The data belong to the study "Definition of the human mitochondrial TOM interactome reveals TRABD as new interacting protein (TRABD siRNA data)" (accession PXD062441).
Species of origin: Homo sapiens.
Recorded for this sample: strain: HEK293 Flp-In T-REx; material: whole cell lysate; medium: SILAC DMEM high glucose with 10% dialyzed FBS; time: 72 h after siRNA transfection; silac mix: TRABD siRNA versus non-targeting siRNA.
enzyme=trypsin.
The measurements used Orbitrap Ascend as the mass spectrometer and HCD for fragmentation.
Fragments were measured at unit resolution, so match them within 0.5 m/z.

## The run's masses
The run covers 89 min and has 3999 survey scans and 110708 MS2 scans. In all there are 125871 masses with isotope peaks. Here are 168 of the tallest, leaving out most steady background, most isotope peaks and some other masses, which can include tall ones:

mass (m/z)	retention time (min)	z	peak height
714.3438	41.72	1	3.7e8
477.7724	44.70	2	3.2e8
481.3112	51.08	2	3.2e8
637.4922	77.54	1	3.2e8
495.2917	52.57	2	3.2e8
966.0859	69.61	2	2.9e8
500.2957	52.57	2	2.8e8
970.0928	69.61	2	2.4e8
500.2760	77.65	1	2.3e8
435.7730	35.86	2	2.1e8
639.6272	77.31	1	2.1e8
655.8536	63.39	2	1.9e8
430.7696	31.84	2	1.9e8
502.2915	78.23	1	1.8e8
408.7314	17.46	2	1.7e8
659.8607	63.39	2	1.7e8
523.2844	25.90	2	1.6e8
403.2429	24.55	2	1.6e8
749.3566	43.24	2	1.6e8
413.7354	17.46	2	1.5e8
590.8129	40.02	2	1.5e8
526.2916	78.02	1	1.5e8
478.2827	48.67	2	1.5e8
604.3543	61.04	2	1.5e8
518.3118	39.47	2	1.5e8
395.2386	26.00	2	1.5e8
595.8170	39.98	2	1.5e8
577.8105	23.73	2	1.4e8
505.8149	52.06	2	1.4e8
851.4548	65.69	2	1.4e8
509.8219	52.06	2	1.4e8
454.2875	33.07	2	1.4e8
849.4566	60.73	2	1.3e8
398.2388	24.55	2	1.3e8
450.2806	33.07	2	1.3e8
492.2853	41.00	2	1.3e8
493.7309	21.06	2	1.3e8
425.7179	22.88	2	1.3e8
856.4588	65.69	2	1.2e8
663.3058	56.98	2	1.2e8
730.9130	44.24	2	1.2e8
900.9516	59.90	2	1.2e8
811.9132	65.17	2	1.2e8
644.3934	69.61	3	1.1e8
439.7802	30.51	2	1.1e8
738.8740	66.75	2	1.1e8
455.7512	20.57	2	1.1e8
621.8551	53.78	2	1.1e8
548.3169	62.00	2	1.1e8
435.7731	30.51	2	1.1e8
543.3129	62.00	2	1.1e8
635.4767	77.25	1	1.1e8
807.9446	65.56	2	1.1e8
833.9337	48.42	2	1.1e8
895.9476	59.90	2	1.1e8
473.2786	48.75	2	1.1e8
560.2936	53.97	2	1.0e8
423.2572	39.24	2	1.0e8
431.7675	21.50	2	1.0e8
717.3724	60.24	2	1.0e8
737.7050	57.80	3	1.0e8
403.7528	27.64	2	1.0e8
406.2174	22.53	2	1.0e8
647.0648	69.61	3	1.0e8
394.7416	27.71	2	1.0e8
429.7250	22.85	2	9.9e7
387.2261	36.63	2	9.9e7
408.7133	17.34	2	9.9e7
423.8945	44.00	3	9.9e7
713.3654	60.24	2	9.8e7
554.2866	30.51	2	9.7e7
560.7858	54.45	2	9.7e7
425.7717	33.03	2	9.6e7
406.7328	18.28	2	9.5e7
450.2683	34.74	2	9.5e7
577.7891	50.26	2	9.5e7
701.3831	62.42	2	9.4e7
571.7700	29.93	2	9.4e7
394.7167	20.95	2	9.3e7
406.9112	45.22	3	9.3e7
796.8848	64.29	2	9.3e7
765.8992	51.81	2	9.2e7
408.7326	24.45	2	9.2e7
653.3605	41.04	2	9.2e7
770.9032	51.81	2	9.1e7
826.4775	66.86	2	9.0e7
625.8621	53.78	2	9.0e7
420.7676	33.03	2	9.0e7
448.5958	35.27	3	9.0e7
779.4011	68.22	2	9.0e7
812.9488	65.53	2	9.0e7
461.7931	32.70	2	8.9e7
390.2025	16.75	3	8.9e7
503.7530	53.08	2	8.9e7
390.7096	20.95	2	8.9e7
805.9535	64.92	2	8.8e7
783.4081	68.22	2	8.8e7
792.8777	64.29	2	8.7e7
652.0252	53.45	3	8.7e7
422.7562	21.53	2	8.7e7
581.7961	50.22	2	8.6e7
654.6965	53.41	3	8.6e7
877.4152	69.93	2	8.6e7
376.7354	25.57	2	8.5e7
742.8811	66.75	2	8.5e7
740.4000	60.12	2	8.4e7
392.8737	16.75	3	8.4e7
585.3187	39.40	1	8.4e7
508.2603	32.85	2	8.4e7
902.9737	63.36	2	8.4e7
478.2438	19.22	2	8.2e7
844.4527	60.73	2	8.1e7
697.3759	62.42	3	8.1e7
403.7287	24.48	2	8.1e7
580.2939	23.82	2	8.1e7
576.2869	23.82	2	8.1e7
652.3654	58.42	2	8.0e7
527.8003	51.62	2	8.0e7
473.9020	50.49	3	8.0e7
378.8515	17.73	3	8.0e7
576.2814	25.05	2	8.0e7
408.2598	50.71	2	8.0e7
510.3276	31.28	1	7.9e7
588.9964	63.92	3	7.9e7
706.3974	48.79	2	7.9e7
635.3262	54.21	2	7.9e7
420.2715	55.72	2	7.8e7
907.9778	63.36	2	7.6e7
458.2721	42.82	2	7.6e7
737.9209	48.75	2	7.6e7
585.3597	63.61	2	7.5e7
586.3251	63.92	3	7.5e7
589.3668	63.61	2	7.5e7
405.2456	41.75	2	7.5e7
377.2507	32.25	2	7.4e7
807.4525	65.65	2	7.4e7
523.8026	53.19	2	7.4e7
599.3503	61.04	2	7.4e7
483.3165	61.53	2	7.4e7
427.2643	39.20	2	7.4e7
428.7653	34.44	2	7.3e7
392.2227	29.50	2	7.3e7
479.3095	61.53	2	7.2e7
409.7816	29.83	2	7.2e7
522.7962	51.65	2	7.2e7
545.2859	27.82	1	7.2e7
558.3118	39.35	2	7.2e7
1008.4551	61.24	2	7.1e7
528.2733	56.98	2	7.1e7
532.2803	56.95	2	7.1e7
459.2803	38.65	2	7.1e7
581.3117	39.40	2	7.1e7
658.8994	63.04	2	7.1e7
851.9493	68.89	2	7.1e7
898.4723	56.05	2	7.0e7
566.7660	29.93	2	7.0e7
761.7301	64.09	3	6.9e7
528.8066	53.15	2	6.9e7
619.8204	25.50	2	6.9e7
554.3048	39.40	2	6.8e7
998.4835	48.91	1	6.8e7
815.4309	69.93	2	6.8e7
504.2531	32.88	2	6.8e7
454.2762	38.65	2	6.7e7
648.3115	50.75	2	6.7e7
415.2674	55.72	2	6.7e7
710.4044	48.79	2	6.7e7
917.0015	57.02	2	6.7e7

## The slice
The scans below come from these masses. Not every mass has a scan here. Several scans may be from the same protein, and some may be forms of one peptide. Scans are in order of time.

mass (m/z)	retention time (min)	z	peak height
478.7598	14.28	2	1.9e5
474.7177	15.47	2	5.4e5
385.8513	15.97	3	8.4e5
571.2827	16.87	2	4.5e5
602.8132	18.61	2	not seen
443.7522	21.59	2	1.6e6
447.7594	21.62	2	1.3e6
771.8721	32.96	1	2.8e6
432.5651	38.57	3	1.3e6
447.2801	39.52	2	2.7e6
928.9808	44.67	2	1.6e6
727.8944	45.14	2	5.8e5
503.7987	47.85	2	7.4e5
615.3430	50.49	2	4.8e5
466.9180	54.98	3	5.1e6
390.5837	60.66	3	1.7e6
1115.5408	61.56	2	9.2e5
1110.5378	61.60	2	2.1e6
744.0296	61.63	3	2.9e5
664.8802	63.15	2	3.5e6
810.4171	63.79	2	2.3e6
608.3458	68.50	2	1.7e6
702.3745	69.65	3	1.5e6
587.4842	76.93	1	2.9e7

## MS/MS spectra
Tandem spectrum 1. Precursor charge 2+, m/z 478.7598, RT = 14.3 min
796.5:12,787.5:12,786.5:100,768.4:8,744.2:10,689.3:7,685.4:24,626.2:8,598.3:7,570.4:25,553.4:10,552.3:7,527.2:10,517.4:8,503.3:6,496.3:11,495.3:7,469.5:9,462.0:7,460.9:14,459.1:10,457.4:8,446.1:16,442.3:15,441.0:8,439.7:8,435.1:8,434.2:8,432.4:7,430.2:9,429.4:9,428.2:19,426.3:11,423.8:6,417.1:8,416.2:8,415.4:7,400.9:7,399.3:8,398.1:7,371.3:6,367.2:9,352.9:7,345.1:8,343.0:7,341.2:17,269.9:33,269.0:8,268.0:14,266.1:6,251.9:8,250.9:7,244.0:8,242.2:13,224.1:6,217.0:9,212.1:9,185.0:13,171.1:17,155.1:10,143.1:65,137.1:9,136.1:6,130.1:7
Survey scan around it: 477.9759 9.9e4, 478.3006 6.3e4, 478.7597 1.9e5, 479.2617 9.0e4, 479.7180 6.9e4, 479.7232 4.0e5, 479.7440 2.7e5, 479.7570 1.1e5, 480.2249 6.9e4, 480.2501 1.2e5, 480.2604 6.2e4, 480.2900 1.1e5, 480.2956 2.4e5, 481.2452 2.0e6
Annotation: 155.1 (y1 +K[+8.0142]) | 242.2 (y2 +S) | 341.2 (y3 +V) | 442.3 (y4 +T) | 570.4 (y5 +Q) | 685.4 (y6 +D) | 786.5 (y7 +T) | 171.1 (b2 +AV) | 137.1 (y1-H2O) | 224.1 (y2-H2O) | 552.3 (y5-H2O) | 768.4 (y7-H2O) | 598.3 (b6-H2O) | 143.1 (a2) | 787.5 (y7 isotope)
Rank 1: AVTDQTVSK[+8.0142]
Posterior probability: 0.99
From: Coilin (COIL, P38432)

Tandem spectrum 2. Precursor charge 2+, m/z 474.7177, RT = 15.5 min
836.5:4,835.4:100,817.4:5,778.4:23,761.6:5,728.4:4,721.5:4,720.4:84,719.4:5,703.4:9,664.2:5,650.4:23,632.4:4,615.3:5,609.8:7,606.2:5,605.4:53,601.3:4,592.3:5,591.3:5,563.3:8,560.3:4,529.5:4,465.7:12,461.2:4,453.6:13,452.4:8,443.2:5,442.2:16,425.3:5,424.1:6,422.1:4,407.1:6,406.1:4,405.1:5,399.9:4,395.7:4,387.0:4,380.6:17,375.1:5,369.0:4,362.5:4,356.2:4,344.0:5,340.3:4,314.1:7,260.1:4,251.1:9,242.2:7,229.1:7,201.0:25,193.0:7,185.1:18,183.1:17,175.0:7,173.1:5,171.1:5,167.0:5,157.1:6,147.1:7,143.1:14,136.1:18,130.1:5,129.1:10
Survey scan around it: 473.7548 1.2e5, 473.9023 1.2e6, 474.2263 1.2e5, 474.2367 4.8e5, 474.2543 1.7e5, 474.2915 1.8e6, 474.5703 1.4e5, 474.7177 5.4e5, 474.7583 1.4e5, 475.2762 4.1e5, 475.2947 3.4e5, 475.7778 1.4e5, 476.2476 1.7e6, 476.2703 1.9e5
Annotation: 185.1 (y1 +R[+10.0083]) | 314.1 (y2 +E) | 442.2 (y3 +Q) | 605.4 (y4 +Y) | 720.4 (y5 +D) | 835.4 (y6 +D) | 229.1 (b2 +LD) | 703.4 (y5-NH3) | 817.4 (y6-H2O) | 201.0 (a2) | 465.7 (precursor-H2O^2) | 136.1 (immonium Y) | 443.2 (y3 isotope) | 606.2 (y4 isotope) | 721.5 (y5 isotope) | 836.5 (y6 isotope)
Rank 1: LDDYQER[+10.0083]
Posterior probability: 0.99
From: Caprin-1 (CAPRIN1, Q14444)

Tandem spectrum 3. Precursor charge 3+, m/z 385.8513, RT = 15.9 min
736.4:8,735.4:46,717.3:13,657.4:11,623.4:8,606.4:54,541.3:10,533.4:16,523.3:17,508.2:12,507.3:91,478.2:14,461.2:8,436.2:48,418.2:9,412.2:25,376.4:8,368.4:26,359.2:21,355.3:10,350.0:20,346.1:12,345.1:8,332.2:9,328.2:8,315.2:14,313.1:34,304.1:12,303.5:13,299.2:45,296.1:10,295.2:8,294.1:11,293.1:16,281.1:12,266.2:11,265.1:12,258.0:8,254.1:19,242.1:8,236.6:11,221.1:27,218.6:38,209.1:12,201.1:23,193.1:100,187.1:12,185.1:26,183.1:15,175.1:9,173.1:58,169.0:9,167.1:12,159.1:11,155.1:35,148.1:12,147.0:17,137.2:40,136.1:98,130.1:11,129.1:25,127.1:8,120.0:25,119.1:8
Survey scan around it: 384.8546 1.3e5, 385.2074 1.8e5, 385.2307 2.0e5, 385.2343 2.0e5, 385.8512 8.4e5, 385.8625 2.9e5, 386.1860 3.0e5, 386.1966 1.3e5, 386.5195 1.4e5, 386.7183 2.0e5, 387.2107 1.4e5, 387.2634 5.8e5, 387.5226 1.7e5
Annotation: 185.1 (y1 +R[+10.0083]) | 242.1 (y2 +G) | 299.2 (y3 +G) | 436.2 (y4 +H) | 218.6 (y4^2) | 507.3 (y5 +A) | 254.1 (y5^2) | 606.4 (y6 +V) | 735.4 (y7 +E) | 368.4 (y7^2) | 478.2 (y9^2 +GY) | 201.1 (b2 +AE) | 258.0 (b3 +G) | 167.1 (y1-H2O) | 418.2 (y4-H2O) | 183.1 (b2-H2O) | 173.1 (a2) | 136.1 (immonium Y) | 508.2 (y5 isotope) | 736.4 (y7 isotope)
Rank 1: AEGYEVAHGGR[+10.0083]
Posterior probability: 0.99
From: Serine/threonine-protein phosphatase 5 (PPP5C, P53041)

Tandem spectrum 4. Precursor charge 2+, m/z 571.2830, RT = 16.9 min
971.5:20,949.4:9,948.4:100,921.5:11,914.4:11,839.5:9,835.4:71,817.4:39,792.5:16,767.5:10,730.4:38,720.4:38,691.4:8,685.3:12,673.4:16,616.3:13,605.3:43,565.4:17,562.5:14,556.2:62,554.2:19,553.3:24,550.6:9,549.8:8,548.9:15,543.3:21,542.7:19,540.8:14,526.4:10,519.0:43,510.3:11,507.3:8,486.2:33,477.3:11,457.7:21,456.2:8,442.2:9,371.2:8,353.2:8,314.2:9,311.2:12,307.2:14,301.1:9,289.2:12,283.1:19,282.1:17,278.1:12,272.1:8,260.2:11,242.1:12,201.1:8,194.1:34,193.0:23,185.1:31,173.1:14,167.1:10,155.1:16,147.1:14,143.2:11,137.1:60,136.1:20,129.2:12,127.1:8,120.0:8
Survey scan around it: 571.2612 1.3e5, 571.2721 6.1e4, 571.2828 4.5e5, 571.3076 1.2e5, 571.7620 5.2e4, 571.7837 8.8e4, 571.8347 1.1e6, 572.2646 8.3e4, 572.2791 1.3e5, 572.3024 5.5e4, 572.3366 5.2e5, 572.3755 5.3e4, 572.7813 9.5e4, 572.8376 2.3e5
Relative to scan 2, the neutral mass is about 193.13 Da heavier. The peaks in common include that scan's y1, y2, y3, y4, y5 and y6.
Annotation: 185.1 (y1 +R[+10.0083]) | 314.2 (y2 +E) | 442.2 (y3 +Q) | 605.3 (y4 +Y) | 720.4 (y5 +D) | 835.4 (y6 +D) | 948.4 (y7 +L) | 194.1 (b2 +GK[+8.0142]) | 307.2 (b3 +L) | 167.1 (y1-H2O) | 289.2 (b3-H2O) | 562.5 (precursor-H2O^2) | 136.1 (immonium Y) | 949.4 (y7 isotope)
Rank 1: GK[+8.0142]LDDYQER[+10.0083]
Posterior probability: 0.99
From: Caprin-1 (CAPRIN1, Q14444)

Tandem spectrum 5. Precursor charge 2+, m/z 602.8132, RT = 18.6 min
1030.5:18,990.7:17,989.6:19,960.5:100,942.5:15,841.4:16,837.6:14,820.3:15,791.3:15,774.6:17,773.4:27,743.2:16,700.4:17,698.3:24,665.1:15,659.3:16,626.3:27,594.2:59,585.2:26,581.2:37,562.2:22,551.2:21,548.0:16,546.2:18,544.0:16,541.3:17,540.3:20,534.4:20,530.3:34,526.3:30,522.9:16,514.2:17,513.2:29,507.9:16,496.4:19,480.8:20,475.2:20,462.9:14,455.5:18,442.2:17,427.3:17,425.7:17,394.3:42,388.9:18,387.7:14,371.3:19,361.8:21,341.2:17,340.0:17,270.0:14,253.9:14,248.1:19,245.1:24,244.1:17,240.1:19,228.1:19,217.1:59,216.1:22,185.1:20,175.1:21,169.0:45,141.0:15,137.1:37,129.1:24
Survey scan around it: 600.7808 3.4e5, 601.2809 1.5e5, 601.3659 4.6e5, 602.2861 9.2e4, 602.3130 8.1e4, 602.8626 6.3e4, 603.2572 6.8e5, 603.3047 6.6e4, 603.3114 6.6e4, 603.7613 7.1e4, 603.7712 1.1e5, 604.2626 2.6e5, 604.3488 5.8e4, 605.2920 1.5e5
Annotation: 394.3 (y4) | 530.3 (y5 +K[+8.0142]) | 659.3 (y6 +E) | 387.7 (y7^2 +D) | 960.5 (y9 +GE) | 480.8 (y9^2) | 245.1 (b2 +LM) | 546.2 (b5 +GED) | 137.1 (y1-H2O) | 942.5 (y9-H2O) | 217.1 (a2) | 594.2 (precursor-H2O^2)
Rank 1: LMGEDEK[+8.0142]PAAK[+8.0142]
Posterior probability: 0.99
From: Prefoldin subunit 2 (PFDN2, Q9UHV9)

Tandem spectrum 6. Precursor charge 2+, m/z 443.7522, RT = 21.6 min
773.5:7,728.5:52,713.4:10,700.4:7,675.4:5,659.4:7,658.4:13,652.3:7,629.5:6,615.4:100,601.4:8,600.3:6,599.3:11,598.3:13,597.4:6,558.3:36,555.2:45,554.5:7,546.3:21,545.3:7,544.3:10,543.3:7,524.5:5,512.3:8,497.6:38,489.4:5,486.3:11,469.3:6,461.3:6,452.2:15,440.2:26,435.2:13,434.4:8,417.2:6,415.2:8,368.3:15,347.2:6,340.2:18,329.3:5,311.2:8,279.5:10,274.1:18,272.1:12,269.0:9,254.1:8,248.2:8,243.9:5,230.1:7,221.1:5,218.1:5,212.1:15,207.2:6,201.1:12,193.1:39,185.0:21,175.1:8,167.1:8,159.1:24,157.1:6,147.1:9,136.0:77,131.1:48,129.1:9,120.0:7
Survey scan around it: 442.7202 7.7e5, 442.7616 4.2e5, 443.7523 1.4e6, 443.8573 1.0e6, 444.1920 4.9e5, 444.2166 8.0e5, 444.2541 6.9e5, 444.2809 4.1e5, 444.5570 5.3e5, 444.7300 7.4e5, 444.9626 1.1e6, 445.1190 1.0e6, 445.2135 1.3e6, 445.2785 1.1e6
Annotation: 147.1 (y1 +K) | 248.2 (y2 +T) | 347.2 (y3 +V) | 461.3 (y4 +N) | 558.3 (y5 +P) | 615.4 (y6 +G) | 728.5 (y7 +L) | 159.1 (b2 +SA) | 272.1 (b3 +L) | 129.1 (y1-H2O) | 230.1 (y2-H2O) | 597.4 (y6-H2O) | 598.3 (y6-NH3) | 254.1 (b3-H2O) | 311.2 (b4-H2O) | 131.1 (a2) | 512.3 (a6)
Rank 1: SALGPNVTK
Posterior probability: 0.99
From: Zinc finger CCCH domain-containing protein 15 (ZC3H15, Q8WU90)

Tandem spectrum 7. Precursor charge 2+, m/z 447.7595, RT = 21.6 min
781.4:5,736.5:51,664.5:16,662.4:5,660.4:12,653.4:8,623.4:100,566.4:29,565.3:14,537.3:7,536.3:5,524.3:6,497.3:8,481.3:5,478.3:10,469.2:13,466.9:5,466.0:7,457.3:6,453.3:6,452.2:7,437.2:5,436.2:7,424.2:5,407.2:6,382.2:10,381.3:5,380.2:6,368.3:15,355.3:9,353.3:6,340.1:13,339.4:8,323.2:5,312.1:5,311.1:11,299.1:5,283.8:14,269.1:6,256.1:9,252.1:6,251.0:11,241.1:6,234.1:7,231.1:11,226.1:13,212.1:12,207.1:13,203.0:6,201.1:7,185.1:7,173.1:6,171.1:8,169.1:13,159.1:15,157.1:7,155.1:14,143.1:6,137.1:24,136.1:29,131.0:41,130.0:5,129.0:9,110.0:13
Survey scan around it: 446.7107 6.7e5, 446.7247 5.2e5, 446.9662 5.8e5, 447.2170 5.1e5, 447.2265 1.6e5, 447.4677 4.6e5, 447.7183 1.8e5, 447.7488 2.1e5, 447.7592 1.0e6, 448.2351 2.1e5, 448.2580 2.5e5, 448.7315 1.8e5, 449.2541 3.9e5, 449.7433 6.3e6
Relative to scan 6, the neutral mass is about 8.01 Da heavier. Shared peaks include that scan's b2. Moved by the same mass: that scan's y1 to 155.1, y2 to 256.1, y3 to 355.3, y4 to 469.2, y5 to 566.4.
Annotation: 155.1 (y1 +K[+8.0142]) | 256.1 (y2 +T) | 355.3 (y3 +V) | 469.2 (y4 +N) | 566.4 (y5 +P) | 283.8 (y5^2) | 623.4 (y6 +G) | 736.5 (y7 +L) | 159.1 (b2 +SA) | 311.1 (b4-H2O) | 131.0 (a2)
Rank 1: SALGPNVTK[+8.0142]
Posterior probability: 0.99
From: Zinc finger CCCH domain-containing protein 15 (ZC3H15, Q8WU90)

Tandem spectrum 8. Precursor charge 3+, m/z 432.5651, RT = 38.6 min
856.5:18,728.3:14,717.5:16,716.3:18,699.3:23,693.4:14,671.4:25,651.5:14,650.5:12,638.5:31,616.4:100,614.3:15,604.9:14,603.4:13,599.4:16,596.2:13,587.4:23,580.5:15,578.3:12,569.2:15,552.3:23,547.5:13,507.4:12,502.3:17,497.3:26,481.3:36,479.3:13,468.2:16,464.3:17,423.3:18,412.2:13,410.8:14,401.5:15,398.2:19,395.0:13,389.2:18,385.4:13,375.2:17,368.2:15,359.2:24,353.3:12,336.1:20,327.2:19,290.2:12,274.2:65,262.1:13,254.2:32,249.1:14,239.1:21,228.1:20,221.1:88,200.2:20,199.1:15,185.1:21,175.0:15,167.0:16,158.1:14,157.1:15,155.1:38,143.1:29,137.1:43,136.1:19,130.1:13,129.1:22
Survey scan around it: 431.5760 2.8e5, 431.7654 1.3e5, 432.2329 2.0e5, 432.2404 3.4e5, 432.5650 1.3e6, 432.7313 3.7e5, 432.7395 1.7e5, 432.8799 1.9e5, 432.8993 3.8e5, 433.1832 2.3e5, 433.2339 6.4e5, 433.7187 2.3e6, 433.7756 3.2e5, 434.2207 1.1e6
Annotation: 155.1 (y1 +K[+8.0142]) | 254.2 (y2 +V) | 481.3 (y4 +NL) | 580.5 (y5 +V) | 856.5 (y7 +EF) | 497.3 (y8^2 +H) | 604.9 (y10^2 +NT) | 221.1 (b4^2) | 569.2 (b5 +E) | 716.3 (b6 +F) | 137.1 (y1-H2O) | 464.3 (y4-NH3)
Rank 1: SNTHEFVNLVK[+8.0142]
Posterior probability: 0.99
From: Vacuolar protein sorting-associated protein 26A (VPS26A, O75436)

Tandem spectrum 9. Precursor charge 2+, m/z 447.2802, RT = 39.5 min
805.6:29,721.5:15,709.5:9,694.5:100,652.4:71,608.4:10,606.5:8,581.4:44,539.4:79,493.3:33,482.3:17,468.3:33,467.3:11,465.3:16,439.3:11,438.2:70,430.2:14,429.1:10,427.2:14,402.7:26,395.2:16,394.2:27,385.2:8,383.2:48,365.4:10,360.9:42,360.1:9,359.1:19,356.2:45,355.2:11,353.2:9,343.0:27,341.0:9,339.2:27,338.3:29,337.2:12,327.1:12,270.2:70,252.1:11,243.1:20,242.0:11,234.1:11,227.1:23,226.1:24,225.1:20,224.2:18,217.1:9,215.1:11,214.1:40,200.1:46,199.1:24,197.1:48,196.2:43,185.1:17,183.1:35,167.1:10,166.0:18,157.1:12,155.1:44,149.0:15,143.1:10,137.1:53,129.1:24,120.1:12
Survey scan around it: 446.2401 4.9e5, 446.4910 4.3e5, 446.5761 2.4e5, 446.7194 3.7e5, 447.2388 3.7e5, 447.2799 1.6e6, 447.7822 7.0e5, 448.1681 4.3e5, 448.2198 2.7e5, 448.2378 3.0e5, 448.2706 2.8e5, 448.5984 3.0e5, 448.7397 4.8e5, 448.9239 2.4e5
Annotation: 155.1 (y1 +K[+8.0142]) | 270.2 (y2 +D) | 383.2 (y3 +I) | 482.3 (y4 +V) | 539.4 (y5 +G) | 652.4 (y6 +L) | 355.2 (b3 +QIL) | 137.1 (y1-H2O) | 252.1 (y2-H2O) | 465.3 (y4-NH3) | 224.2 (b2-H2O) | 225.1 (b2-NH3) | 337.2 (b3-H2O) | 338.3 (b3-NH3) | 394.2 (b4-H2O) | 493.3 (b5-H2O) | 606.5 (b6-H2O) | 721.5 (b7-H2O) | 214.1 (a2) | 438.2 (precursor-H2O^2)
Rank 1: QILGVIDK[+8.0142]
Posterior probability: 0.99
From: Caprin-1 (CAPRIN1, Q14444)

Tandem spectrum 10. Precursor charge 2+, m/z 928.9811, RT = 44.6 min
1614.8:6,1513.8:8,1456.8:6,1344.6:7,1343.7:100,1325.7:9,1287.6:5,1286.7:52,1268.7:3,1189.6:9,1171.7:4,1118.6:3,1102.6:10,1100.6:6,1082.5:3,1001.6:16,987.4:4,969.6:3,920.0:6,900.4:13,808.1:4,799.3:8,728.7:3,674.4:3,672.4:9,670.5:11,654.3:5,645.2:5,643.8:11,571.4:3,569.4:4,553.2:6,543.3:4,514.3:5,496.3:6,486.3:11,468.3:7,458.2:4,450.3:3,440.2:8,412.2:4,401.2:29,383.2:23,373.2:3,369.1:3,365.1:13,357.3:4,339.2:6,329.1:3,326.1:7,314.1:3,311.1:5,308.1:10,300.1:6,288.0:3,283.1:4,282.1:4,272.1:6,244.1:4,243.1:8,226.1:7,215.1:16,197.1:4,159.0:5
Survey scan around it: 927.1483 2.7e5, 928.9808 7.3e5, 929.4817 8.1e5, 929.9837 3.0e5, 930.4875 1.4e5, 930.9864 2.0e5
Annotation: 339.2 (y3 +IAK[+8.0142]) | 440.2 (y4 +T) | 569.4 (y5 +E) | 670.5 (y6 +T) | 799.3 (y7 +E) | 900.4 (y8 +T) | 1001.6 (y9 +T) | 1102.6 (y10 +T) | 1189.6 (y11 +S) | 1286.7 (y12 +P) | 643.8 (y12^2) | 1343.7 (y13 +G) | 672.4 (y13^2) | 1456.8 (y14 +I) | 1513.8 (y15 +G) | 1614.8 (y16 +T) | 808.1 (y16^2) | 243.1 (b2 +EI) | 401.2 (b4 +TG) | 514.3 (b5 +I) | 571.4 (b6 +G) | 1171.7 (y11-H2O) | 1268.7 (y12-H2O) | 1325.7 (y13-H2O) | 326.1 (b3-H2O) | 383.2 (b4-H2O) | 496.3 (b5-H2O) | 553.2 (b6-H2O) | 215.1 (a2) | 373.2 (a4) | 486.3 (a5) | 543.3 (a6) | 920.0 (precursor-H2O^2) | 1287.6 (y12 isotope) | 1344.6 (y13 isotope)
Rank 1: EITGIGPSTTTETETIAK[+8.0142]
Posterior probability: 0.99
From: Vacuolar protein sorting-associated protein 26A (VPS26A, O75436)

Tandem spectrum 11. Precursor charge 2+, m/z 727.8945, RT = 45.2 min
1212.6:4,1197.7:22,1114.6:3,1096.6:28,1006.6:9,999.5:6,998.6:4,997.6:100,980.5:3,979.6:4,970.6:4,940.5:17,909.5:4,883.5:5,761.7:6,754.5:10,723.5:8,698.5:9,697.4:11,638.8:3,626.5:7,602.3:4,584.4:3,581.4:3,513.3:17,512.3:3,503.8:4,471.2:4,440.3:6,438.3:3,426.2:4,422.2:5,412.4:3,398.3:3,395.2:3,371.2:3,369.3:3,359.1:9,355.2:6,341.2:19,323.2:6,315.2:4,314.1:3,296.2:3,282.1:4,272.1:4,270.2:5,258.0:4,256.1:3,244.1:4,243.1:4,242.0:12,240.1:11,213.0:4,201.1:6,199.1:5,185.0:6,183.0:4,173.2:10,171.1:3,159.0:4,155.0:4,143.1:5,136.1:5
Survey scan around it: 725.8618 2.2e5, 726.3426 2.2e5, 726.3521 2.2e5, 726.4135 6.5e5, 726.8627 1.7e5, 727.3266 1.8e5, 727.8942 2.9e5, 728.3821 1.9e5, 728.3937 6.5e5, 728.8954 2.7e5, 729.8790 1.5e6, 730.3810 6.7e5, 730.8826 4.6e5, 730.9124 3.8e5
Annotation: 185.0 (y1 +R[+10.0083]) | 242.0 (y2 +G) | 355.2 (y3 +I) | 426.2 (y4 +A) | 513.3 (y5 +S) | 626.5 (y6 +I) | 754.5 (y7 +Q) | 883.5 (y8 +E) | 940.5 (y9 +G) | 997.6 (y10 +G) | 1096.6 (y11 +V) | 1197.7 (y12 +T) | 159.0 (b2 +AS) | 359.1 (b4 +VT) | 979.6 (y10-H2O) | 240.1 (b3-H2O) | 341.2 (b4-H2O) | 440.3 (b5-H2O) | 998.6 (y10 isotope)
Rank 1: ASVTVGGEQISAIGR[+10.0083]
Posterior probability: 0.99
From: D-aminoacyl-tRNA deacylase 1 (DTD1, Q8TEA8)

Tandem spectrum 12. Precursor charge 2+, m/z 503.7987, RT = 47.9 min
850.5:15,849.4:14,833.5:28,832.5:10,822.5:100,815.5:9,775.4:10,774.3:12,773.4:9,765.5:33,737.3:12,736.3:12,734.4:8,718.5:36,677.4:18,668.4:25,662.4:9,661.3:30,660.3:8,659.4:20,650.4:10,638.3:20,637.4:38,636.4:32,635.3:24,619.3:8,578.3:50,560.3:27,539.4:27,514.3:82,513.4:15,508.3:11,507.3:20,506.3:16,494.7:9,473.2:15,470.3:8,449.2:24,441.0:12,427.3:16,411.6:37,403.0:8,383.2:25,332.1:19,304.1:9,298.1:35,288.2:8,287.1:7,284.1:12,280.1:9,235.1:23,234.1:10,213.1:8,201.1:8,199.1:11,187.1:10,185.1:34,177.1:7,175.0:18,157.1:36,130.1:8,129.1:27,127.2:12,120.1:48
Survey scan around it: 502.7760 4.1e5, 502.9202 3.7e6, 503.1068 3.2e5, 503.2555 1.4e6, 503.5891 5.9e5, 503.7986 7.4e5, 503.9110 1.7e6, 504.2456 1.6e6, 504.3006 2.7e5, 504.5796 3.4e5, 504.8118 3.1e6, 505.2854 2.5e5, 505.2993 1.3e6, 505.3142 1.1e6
Annotation: 298.1 (y2 +LR[+10.0083]) | 539.4 (y4 +QL) | 668.4 (y5 +E) | 765.5 (y6 +P) | 383.2 (y6^2) | 822.5 (y7 +G) | 650.4 (y5-H2O) | 578.3 (b6-H2O) | 157.1 (a2) | 185.1 (y1 or b2)
Rank 1: ALGPEQLLR[+10.0083]
Posterior probability: 0.99
From: Guanine nucleotide-binding protein-like 1 (GNL1, P36915)

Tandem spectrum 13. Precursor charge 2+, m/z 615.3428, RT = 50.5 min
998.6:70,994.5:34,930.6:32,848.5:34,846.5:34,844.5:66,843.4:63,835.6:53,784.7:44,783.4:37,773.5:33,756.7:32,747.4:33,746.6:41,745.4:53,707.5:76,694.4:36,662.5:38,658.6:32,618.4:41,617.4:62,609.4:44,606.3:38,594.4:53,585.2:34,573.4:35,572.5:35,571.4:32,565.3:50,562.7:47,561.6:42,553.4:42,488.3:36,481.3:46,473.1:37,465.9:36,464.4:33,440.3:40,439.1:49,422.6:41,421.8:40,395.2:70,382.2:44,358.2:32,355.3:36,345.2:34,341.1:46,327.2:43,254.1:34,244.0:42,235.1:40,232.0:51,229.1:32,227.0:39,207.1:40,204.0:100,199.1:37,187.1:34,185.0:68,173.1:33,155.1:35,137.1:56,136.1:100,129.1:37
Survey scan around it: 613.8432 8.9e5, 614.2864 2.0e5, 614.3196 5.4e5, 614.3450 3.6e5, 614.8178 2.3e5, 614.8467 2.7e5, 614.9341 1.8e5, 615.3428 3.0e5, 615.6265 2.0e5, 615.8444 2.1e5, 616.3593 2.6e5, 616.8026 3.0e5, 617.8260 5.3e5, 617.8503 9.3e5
Annotation: 155.1 (y1 +K[+8.0142]) | 254.1 (y2 +V) | 382.2 (y3 +Q) | 481.3 (y4 +V) | 594.4 (y5 +L) | 707.5 (y6 +I) | 835.6 (y7 +Q) | 998.6 (y8 +Y) | 232.0 (b2 +C[+57.0215]A) | 395.2 (b3 +Y) | 204.0 (a2) | 606.3 (precursor-H2O^2) | 136.1 (immonium Y)
Rank 1: C[+57.0215]AYQILVQVK[+8.0142]
Posterior probability: 0.99
From: Serine/threonine-protein phosphatase 5 (PPP5C, P53041)

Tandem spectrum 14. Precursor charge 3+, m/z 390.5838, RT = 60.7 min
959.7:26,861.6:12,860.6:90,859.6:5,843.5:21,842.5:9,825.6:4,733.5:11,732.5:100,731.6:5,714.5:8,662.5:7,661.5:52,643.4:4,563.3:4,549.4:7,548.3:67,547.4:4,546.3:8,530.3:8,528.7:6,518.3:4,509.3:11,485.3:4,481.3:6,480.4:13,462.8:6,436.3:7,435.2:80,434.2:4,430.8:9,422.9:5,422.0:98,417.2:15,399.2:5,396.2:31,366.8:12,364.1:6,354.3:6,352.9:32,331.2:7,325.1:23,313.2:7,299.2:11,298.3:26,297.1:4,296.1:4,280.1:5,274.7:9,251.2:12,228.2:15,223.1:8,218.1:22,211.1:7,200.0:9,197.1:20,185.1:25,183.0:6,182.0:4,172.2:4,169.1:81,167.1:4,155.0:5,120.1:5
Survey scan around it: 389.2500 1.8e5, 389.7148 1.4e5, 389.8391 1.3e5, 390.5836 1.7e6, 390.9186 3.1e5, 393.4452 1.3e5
Annotation: 185.1 (y1 +R[+10.0083]) | 298.3 (y2 +L) | 435.2 (y3 +H) | 548.3 (y4 +L) | 274.7 (y4^2) | 661.5 (y5 +L) | 331.2 (y5^2) | 732.5 (y6 +A) | 366.8 (y6^2) | 860.6 (y7 +Q) | 430.8 (y7^2) | 959.7 (y8 +V) | 480.4 (y8^2) | 352.9 (y9^3 +P) | 211.1 (b2 +IP) | 509.3 (b5 +VQA) | 167.1 (y1-H2O) | 417.2 (y3-H2O) | 843.5 (y7-NH3) | 436.3 (y3 isotope) | 549.4 (y4 isotope) | 662.5 (y5 isotope) | 733.5 (y6 isotope) | 861.6 (y7 isotope)
Rank 1: IPVQALLHLR[+10.0083]
Posterior probability: 0.99
From: Guanine nucleotide-binding protein-like 1 (GNL1, P36915)

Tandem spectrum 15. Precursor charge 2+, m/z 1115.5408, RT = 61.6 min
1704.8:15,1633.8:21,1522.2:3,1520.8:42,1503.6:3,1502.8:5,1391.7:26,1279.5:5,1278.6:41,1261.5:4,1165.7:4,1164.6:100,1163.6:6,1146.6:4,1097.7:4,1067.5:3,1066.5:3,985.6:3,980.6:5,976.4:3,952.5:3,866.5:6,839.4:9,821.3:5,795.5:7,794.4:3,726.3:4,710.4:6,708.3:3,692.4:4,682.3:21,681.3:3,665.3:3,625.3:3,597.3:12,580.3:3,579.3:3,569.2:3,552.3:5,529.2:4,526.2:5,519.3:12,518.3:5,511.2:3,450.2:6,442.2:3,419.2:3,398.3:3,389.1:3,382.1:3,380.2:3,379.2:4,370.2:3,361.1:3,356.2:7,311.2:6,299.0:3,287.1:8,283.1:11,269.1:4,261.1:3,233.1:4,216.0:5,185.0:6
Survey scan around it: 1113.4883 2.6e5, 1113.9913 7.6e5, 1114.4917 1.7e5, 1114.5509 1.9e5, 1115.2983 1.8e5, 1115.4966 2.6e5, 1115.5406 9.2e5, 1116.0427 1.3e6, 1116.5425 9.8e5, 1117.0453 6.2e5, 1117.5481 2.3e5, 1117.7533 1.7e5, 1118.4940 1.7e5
Annotation: 185.0 (y1 +R[+10.0083]) | 356.2 (y3 +GN) | 519.3 (y4 +Y) | 682.3 (y5 +Y) | 795.5 (y6 +I) | 866.5 (y7 +A) | 980.6 (y8 +N) | 1164.6 (y10 +PS) | 1278.6 (y11 +N) | 1391.7 (y12 +L) | 1520.8 (y13 +E) | 1633.8 (y14 +I) | 1704.8 (y15 +A) | 311.2 (b2 +FY) | 398.3 (b3 +S) | 526.2 (b4 +Q) | 597.3 (b5 +A) | 710.4 (b6 +I) | 839.4 (b7 +E) | 952.5 (b8 +L) | 1066.5 (b9 +N) | 1163.6 (b10 +P) | 665.3 (y5-NH3) | 1261.5 (y11-NH3) | 1502.8 (y13-H2O) | 579.3 (b5-H2O) | 692.4 (b6-H2O) | 821.3 (b7-H2O) | 283.1 (a2) | 370.2 (a3) | 569.2 (a5) | 1165.7 (y10 isotope) | 1279.5 (y11 isotope)
Rank 1: FYSQAIELNPSNAIYYGNR[+10.0083]
Posterior probability: 0.99
From: Serine/threonine-protein phosphatase 5 (PPP5C, P53041)

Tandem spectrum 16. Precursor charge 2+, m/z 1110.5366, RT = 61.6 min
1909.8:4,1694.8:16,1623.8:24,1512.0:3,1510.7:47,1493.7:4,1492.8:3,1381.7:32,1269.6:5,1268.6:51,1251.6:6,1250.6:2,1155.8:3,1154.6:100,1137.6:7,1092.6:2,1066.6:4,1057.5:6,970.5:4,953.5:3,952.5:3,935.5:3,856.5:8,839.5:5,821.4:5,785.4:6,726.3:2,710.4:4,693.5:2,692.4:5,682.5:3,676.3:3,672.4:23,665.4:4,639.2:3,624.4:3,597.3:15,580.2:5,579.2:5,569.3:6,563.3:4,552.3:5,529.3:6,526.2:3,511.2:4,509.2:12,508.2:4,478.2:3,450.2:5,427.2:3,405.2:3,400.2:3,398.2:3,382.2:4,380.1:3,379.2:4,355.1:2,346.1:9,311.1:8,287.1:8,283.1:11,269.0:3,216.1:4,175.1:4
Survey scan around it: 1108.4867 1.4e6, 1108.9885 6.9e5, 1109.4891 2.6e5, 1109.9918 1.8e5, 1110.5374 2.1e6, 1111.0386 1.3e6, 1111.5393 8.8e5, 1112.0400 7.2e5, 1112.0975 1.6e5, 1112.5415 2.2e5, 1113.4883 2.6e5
Relative to scan 15, the neutral mass is about 10.01 Da lighter. Recurring here: scan 15's b2, b3, b4, b5, b6 and b9. Moved by the same mass: that scan's y1 to 175.1, y3 to 346.1, y5 to 672.4, y6 to 785.4, y7 to 856.5.
Annotation: 175.1 (y1 +R) | 346.1 (y3 +GN) | 672.4 (y5 +YY) | 785.4 (y6 +I) | 856.5 (y7 +A) | 970.5 (y8 +N) | 1057.5 (y9 +S) | 529.3 (y9^2) | 1154.6 (y10 +P) | 1268.6 (y11 +N) | 1381.7 (y12 +L) | 1510.7 (y13 +E) | 1623.8 (y14 +I) | 1694.8 (y15 +A) | 1909.8 (y17 +SQ) | 311.1 (b2 +FY) | 398.2 (b3 +S) | 526.2 (b4 +Q) | 597.3 (b5 +A) | 710.4 (b6 +I) | 1066.6 (b9 +ELN) | 1137.6 (y10-NH3) | 1251.6 (y11-NH3) | 1492.8 (y13-H2O) | 1493.7 (y13-NH3) | 508.2 (b4-H2O) | 579.2 (b5-H2O) | 580.2 (b5-NH3) | 692.4 (b6-H2O) | 821.4 (b7-H2O) | 935.5 (b8-NH3) | 283.1 (a2) | 569.3 (a5) | 509.2 (y4 or b4-NH3) | 1155.8 (y10 isotope) | 1269.6 (y11 isotope)
Rank 1: FYSQAIELNPSNAIYYGNR
Posterior probability: 0.99
From: Serine/threonine-protein phosphatase 5 (PPP5C, P53041)

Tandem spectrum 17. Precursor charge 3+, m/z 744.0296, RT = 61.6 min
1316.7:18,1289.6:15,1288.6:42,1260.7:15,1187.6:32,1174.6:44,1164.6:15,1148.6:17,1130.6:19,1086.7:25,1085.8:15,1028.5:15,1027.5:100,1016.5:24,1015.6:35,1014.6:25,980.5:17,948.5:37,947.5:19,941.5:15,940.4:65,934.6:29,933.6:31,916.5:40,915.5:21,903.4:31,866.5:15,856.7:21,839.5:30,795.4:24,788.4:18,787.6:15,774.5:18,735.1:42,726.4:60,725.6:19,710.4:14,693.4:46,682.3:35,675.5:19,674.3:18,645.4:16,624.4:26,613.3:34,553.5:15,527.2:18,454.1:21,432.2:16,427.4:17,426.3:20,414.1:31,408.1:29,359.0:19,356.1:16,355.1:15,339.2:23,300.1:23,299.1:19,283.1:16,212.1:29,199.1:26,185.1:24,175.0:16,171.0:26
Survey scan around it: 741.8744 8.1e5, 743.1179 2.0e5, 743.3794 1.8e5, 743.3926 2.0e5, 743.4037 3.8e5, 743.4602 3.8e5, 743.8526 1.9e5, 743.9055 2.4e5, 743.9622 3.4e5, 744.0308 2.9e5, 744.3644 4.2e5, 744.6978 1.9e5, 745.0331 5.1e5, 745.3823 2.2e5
Same neutral mass as scan 15, in a different charge state and at about the same time. Recurring here: that scan's b7, y1, y3, y5, y6, y7, y8 and y10.
Annotation: 185.1 (y1 +R[+10.0083]) | 299.1 (y2 +N) | 356.1 (y3 +G) | 682.3 (y5 +YY) | 795.4 (y6 +I) | 866.5 (y7 +A) | 980.5 (y8 +N) | 1164.6 (y10 +PS) | 710.4 (b6) | 839.5 (b7 +E) | 856.7 (b15^2) | 339.2 (y3-NH3) | 1014.6 (b18-H2O^2) | 283.1 (a2)
Rank 1: FYSQAIELNPSNAIYYGNR[+10.0083]
Posterior probability: 0.99
From: Serine/threonine-protein phosphatase 5 (PPP5C, P53041)

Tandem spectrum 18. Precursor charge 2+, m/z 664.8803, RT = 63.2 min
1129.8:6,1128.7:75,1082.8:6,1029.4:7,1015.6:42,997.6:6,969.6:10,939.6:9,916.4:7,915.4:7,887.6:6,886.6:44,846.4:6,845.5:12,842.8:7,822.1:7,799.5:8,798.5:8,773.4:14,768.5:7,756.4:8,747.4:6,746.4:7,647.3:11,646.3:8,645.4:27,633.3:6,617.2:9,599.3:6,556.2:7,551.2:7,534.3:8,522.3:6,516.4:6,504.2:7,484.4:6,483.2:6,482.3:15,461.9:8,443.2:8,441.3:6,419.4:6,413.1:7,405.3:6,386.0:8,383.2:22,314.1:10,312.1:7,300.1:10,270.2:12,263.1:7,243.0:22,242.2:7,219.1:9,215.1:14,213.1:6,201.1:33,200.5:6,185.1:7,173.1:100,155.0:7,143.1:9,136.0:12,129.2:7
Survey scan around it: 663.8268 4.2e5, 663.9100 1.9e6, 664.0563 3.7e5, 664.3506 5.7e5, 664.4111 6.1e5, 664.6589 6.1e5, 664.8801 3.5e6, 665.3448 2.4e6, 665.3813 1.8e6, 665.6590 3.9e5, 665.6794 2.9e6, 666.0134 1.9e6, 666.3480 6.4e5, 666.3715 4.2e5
Annotation: 155.0 (y1 +K[+8.0142]) | 270.2 (y2 +D) | 383.2 (y3 +L) | 482.3 (y4 +V) | 645.4 (y5 +Y) | 773.4 (y6 +Q) | 886.6 (y7 +L) | 1015.6 (y8 +E) | 1128.7 (y9 +L) | 201.1 (b2 +TV) | 314.1 (b3 +L) | 443.2 (b4 +E) | 756.4 (y6-NH3) | 997.6 (y8-H2O) | 173.1 (a2) | 136.0 (immonium Y) | 483.2 (y4 isotope) | 646.3 (y5 isotope) | 887.6 (y7 isotope) | 1129.8 (y9 isotope)
Rank 1: TVLELQYVLDK[+8.0142]
Posterior probability: 0.99
From: Caprin-1 (CAPRIN1, Q14444)

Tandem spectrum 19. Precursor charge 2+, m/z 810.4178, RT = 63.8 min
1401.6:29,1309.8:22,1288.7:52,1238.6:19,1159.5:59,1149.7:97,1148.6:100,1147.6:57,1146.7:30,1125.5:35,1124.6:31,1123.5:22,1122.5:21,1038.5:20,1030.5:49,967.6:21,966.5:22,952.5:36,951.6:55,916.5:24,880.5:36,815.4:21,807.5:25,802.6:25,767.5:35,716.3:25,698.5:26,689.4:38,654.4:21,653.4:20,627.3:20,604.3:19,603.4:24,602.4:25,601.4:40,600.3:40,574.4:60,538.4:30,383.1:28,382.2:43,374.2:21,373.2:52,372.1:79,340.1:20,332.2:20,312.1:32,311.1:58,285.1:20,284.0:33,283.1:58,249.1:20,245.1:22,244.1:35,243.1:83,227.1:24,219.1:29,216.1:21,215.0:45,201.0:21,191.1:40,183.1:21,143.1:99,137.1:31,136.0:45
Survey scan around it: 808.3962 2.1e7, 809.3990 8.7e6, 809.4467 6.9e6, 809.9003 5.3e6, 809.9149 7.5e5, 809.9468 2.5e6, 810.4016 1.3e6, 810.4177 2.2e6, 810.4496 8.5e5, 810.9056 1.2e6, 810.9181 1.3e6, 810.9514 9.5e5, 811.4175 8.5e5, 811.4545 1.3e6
Annotation: 574.4 (y4) | 689.4 (y5 +D) | 802.6 (y6 +L) | 916.5 (y7 +N) | 1030.5 (y8 +N) | 1159.5 (y9 +E) | 1288.7 (y10 +E) | 1401.6 (y11 +L) | 219.1 (b2 +AF) | 332.2 (b3 +L) | 201.0 (b2-H2O) | 191.1 (a2) | 136.0 (immonium Y)
Rank 1: AFLEENNLDYIIR[+10.0083]
Posterior probability: 0.99
From: Serine/threonine-protein phosphatase 5 (PPP5C, P53041)

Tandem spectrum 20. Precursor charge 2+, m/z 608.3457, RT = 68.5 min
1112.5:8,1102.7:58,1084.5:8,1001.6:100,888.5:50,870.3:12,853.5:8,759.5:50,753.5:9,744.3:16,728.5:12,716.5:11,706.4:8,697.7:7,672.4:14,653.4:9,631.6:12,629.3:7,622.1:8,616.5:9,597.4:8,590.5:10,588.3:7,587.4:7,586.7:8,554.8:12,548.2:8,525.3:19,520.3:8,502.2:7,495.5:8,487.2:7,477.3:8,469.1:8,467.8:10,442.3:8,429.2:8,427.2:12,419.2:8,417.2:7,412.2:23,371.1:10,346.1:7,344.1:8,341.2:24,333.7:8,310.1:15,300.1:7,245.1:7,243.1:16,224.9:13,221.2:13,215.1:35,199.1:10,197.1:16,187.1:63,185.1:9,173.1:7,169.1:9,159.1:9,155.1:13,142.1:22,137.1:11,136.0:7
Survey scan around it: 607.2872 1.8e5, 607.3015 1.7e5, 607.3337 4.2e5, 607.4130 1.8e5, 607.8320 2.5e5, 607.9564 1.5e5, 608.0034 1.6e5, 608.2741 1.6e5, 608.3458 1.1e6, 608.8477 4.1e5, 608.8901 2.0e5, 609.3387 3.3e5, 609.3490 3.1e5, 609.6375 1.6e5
Annotation: 155.1 (y1 +K[+8.0142]) | 341.2 (y2 +W) | 412.2 (y3 +A) | 525.3 (y4 +L) | 672.4 (y5 +F) | 759.5 (y6 +S) | 888.5 (y7 +E) | 1001.6 (y8 +L) | 1102.7 (y9 +T) | 215.1 (b2 +IT) | 137.1 (y1-H2O) | 1084.5 (y9-H2O) | 197.1 (b2-H2O) | 187.1 (a2) | 300.1 (a3) | 429.2 (a4) | 159.1 (immonium W)
Rank 1: ITLESFLAWK[+8.0142]
Posterior probability: 0.99
From: Zinc finger CCCH domain-containing protein 15 (ZC3H15, Q8WU90)

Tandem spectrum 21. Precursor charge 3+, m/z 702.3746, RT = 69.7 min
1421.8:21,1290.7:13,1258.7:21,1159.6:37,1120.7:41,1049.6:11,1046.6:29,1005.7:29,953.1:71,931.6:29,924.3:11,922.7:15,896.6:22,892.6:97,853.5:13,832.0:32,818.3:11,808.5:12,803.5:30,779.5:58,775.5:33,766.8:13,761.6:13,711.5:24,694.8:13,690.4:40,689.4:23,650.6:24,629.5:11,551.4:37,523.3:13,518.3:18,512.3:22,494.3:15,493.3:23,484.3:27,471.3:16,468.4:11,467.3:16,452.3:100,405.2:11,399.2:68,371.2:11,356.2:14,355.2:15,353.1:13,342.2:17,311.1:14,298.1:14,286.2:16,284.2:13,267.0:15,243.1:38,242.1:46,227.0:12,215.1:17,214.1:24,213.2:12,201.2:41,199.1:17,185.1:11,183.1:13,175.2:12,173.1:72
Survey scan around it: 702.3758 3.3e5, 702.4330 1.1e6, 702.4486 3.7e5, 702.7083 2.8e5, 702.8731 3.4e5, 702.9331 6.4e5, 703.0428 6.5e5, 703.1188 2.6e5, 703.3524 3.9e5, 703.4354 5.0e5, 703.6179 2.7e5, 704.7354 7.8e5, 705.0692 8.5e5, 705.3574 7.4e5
Relative to scan 18, the neutral mass is about 776.36 Da heavier. Recurring here: that scan's b2. Moved by the same mass: scan 18's y1 to 931.6 (y8 here), y2 to 1046.6 (y9 here), y3 to 1159.6 (y10 here), y4 to 1258.7 (y11 here), y5 to 1421.8 (y12 here).
Annotation: 175.2 (y1 +R) | 518.3 (y4 +DEV) | 690.4 (y6 +GD) | 803.5 (y7 +L) | 931.6 (y8 +K) | 1046.6 (y9 +D) | 1159.6 (y10 +L) | 1258.7 (y11 +V) | 1421.8 (y12 +Y) | 711.5 (y12^2) | 775.5 (y13^2 +Q) | 832.0 (y14^2 +L) | 896.6 (y15^2 +E) | 953.1 (y16^2 +L) | 201.2 (b2 +TV) | 173.1 (a2) | 286.2 (a3)
Rank 1: TVLELQYVLDKLGDDEVR
Posterior probability: 0.99
From: Caprin-1 (CAPRIN1, Q14444)

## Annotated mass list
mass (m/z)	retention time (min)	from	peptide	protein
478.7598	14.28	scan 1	AVTDQTVSK[+8.0142]	COIL
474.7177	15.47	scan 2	LDDYQER[+10.0083]	CAPRIN1
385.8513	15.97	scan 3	AEGYEVAHGGR[+10.0083]	PPP5C
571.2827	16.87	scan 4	GK[+8.0142]LDDYQER[+10.0083]	CAPRIN1
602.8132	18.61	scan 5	LMGEDEK[+8.0142]PAAK[+8.0142]	PFDN2
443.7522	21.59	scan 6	SALGPNVTK	ZC3H15
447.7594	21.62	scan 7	SALGPNVTK[+8.0142]	ZC3H15
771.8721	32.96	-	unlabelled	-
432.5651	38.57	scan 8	SNTHEFVNLVK[+8.0142]	VPS26A
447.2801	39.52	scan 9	QILGVIDK[+8.0142]	CAPRIN1
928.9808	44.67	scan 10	EITGIGPSTTTETETIAK[+8.0142]	VPS26A
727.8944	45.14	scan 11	ASVTVGGEQISAIGR[+10.0083]	DTD1
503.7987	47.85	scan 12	ALGPEQLLR[+10.0083]	GNL1
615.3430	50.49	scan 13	C[+57.0215]AYQILVQVK[+8.0142]	PPP5C
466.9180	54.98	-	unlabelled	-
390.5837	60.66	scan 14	IPVQALLHLR[+10.0083]	GNL1
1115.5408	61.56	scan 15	FYSQAIELNPSNAIYYGNR[+10.0083]	PPP5C
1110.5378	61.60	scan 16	FYSQAIELNPSNAIYYGNR	PPP5C
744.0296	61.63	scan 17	FYSQAIELNPSNAIYYGNR[+10.0083]	PPP5C
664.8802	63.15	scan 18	TVLELQYVLDK[+8.0142]	CAPRIN1
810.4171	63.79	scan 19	AFLEENNLDYIIR[+10.0083]	PPP5C
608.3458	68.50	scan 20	ITLESFLAWK[+8.0142]	ZC3H15
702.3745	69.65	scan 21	TVLELQYVLDKLGDDEVR	CAPRIN1
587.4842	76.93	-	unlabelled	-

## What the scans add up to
- Scans 2, 4, 9, 18 and 21: 5 peptides of Caprin-1 (CAPRIN1, Q14444). These scans cover residues 56-63, 73-81 and 148-165 of its 709 residues.
- Scans 3, 13, 15, 16, 17 and 19: 4 peptides of Serine/threonine-protein phosphatase 5 (PPP5C, P53041). These scans cover residues 50-68, 208-217, 413-425 and 431-441 of its 499 residues.
- Scans 6, 7 and 20: 2 peptides of Zinc finger CCCH domain-containing protein 15 (ZC3H15, Q8WU90). These scans cover residues 241-259 of its 426 residues.
- Scans 8 and 10: 2 peptides of Vacuolar protein sorting-associated protein 26A (VPS26A, O75436). These scans cover residues 83-93 and 215-232 of its 327 residues.
- Scans 12 and 14: 2 peptides of Guanine nucleotide-binding protein-like 1 (GNL1, P36915). These scans cover residues 284-292 and 451-460 of its 607 residues.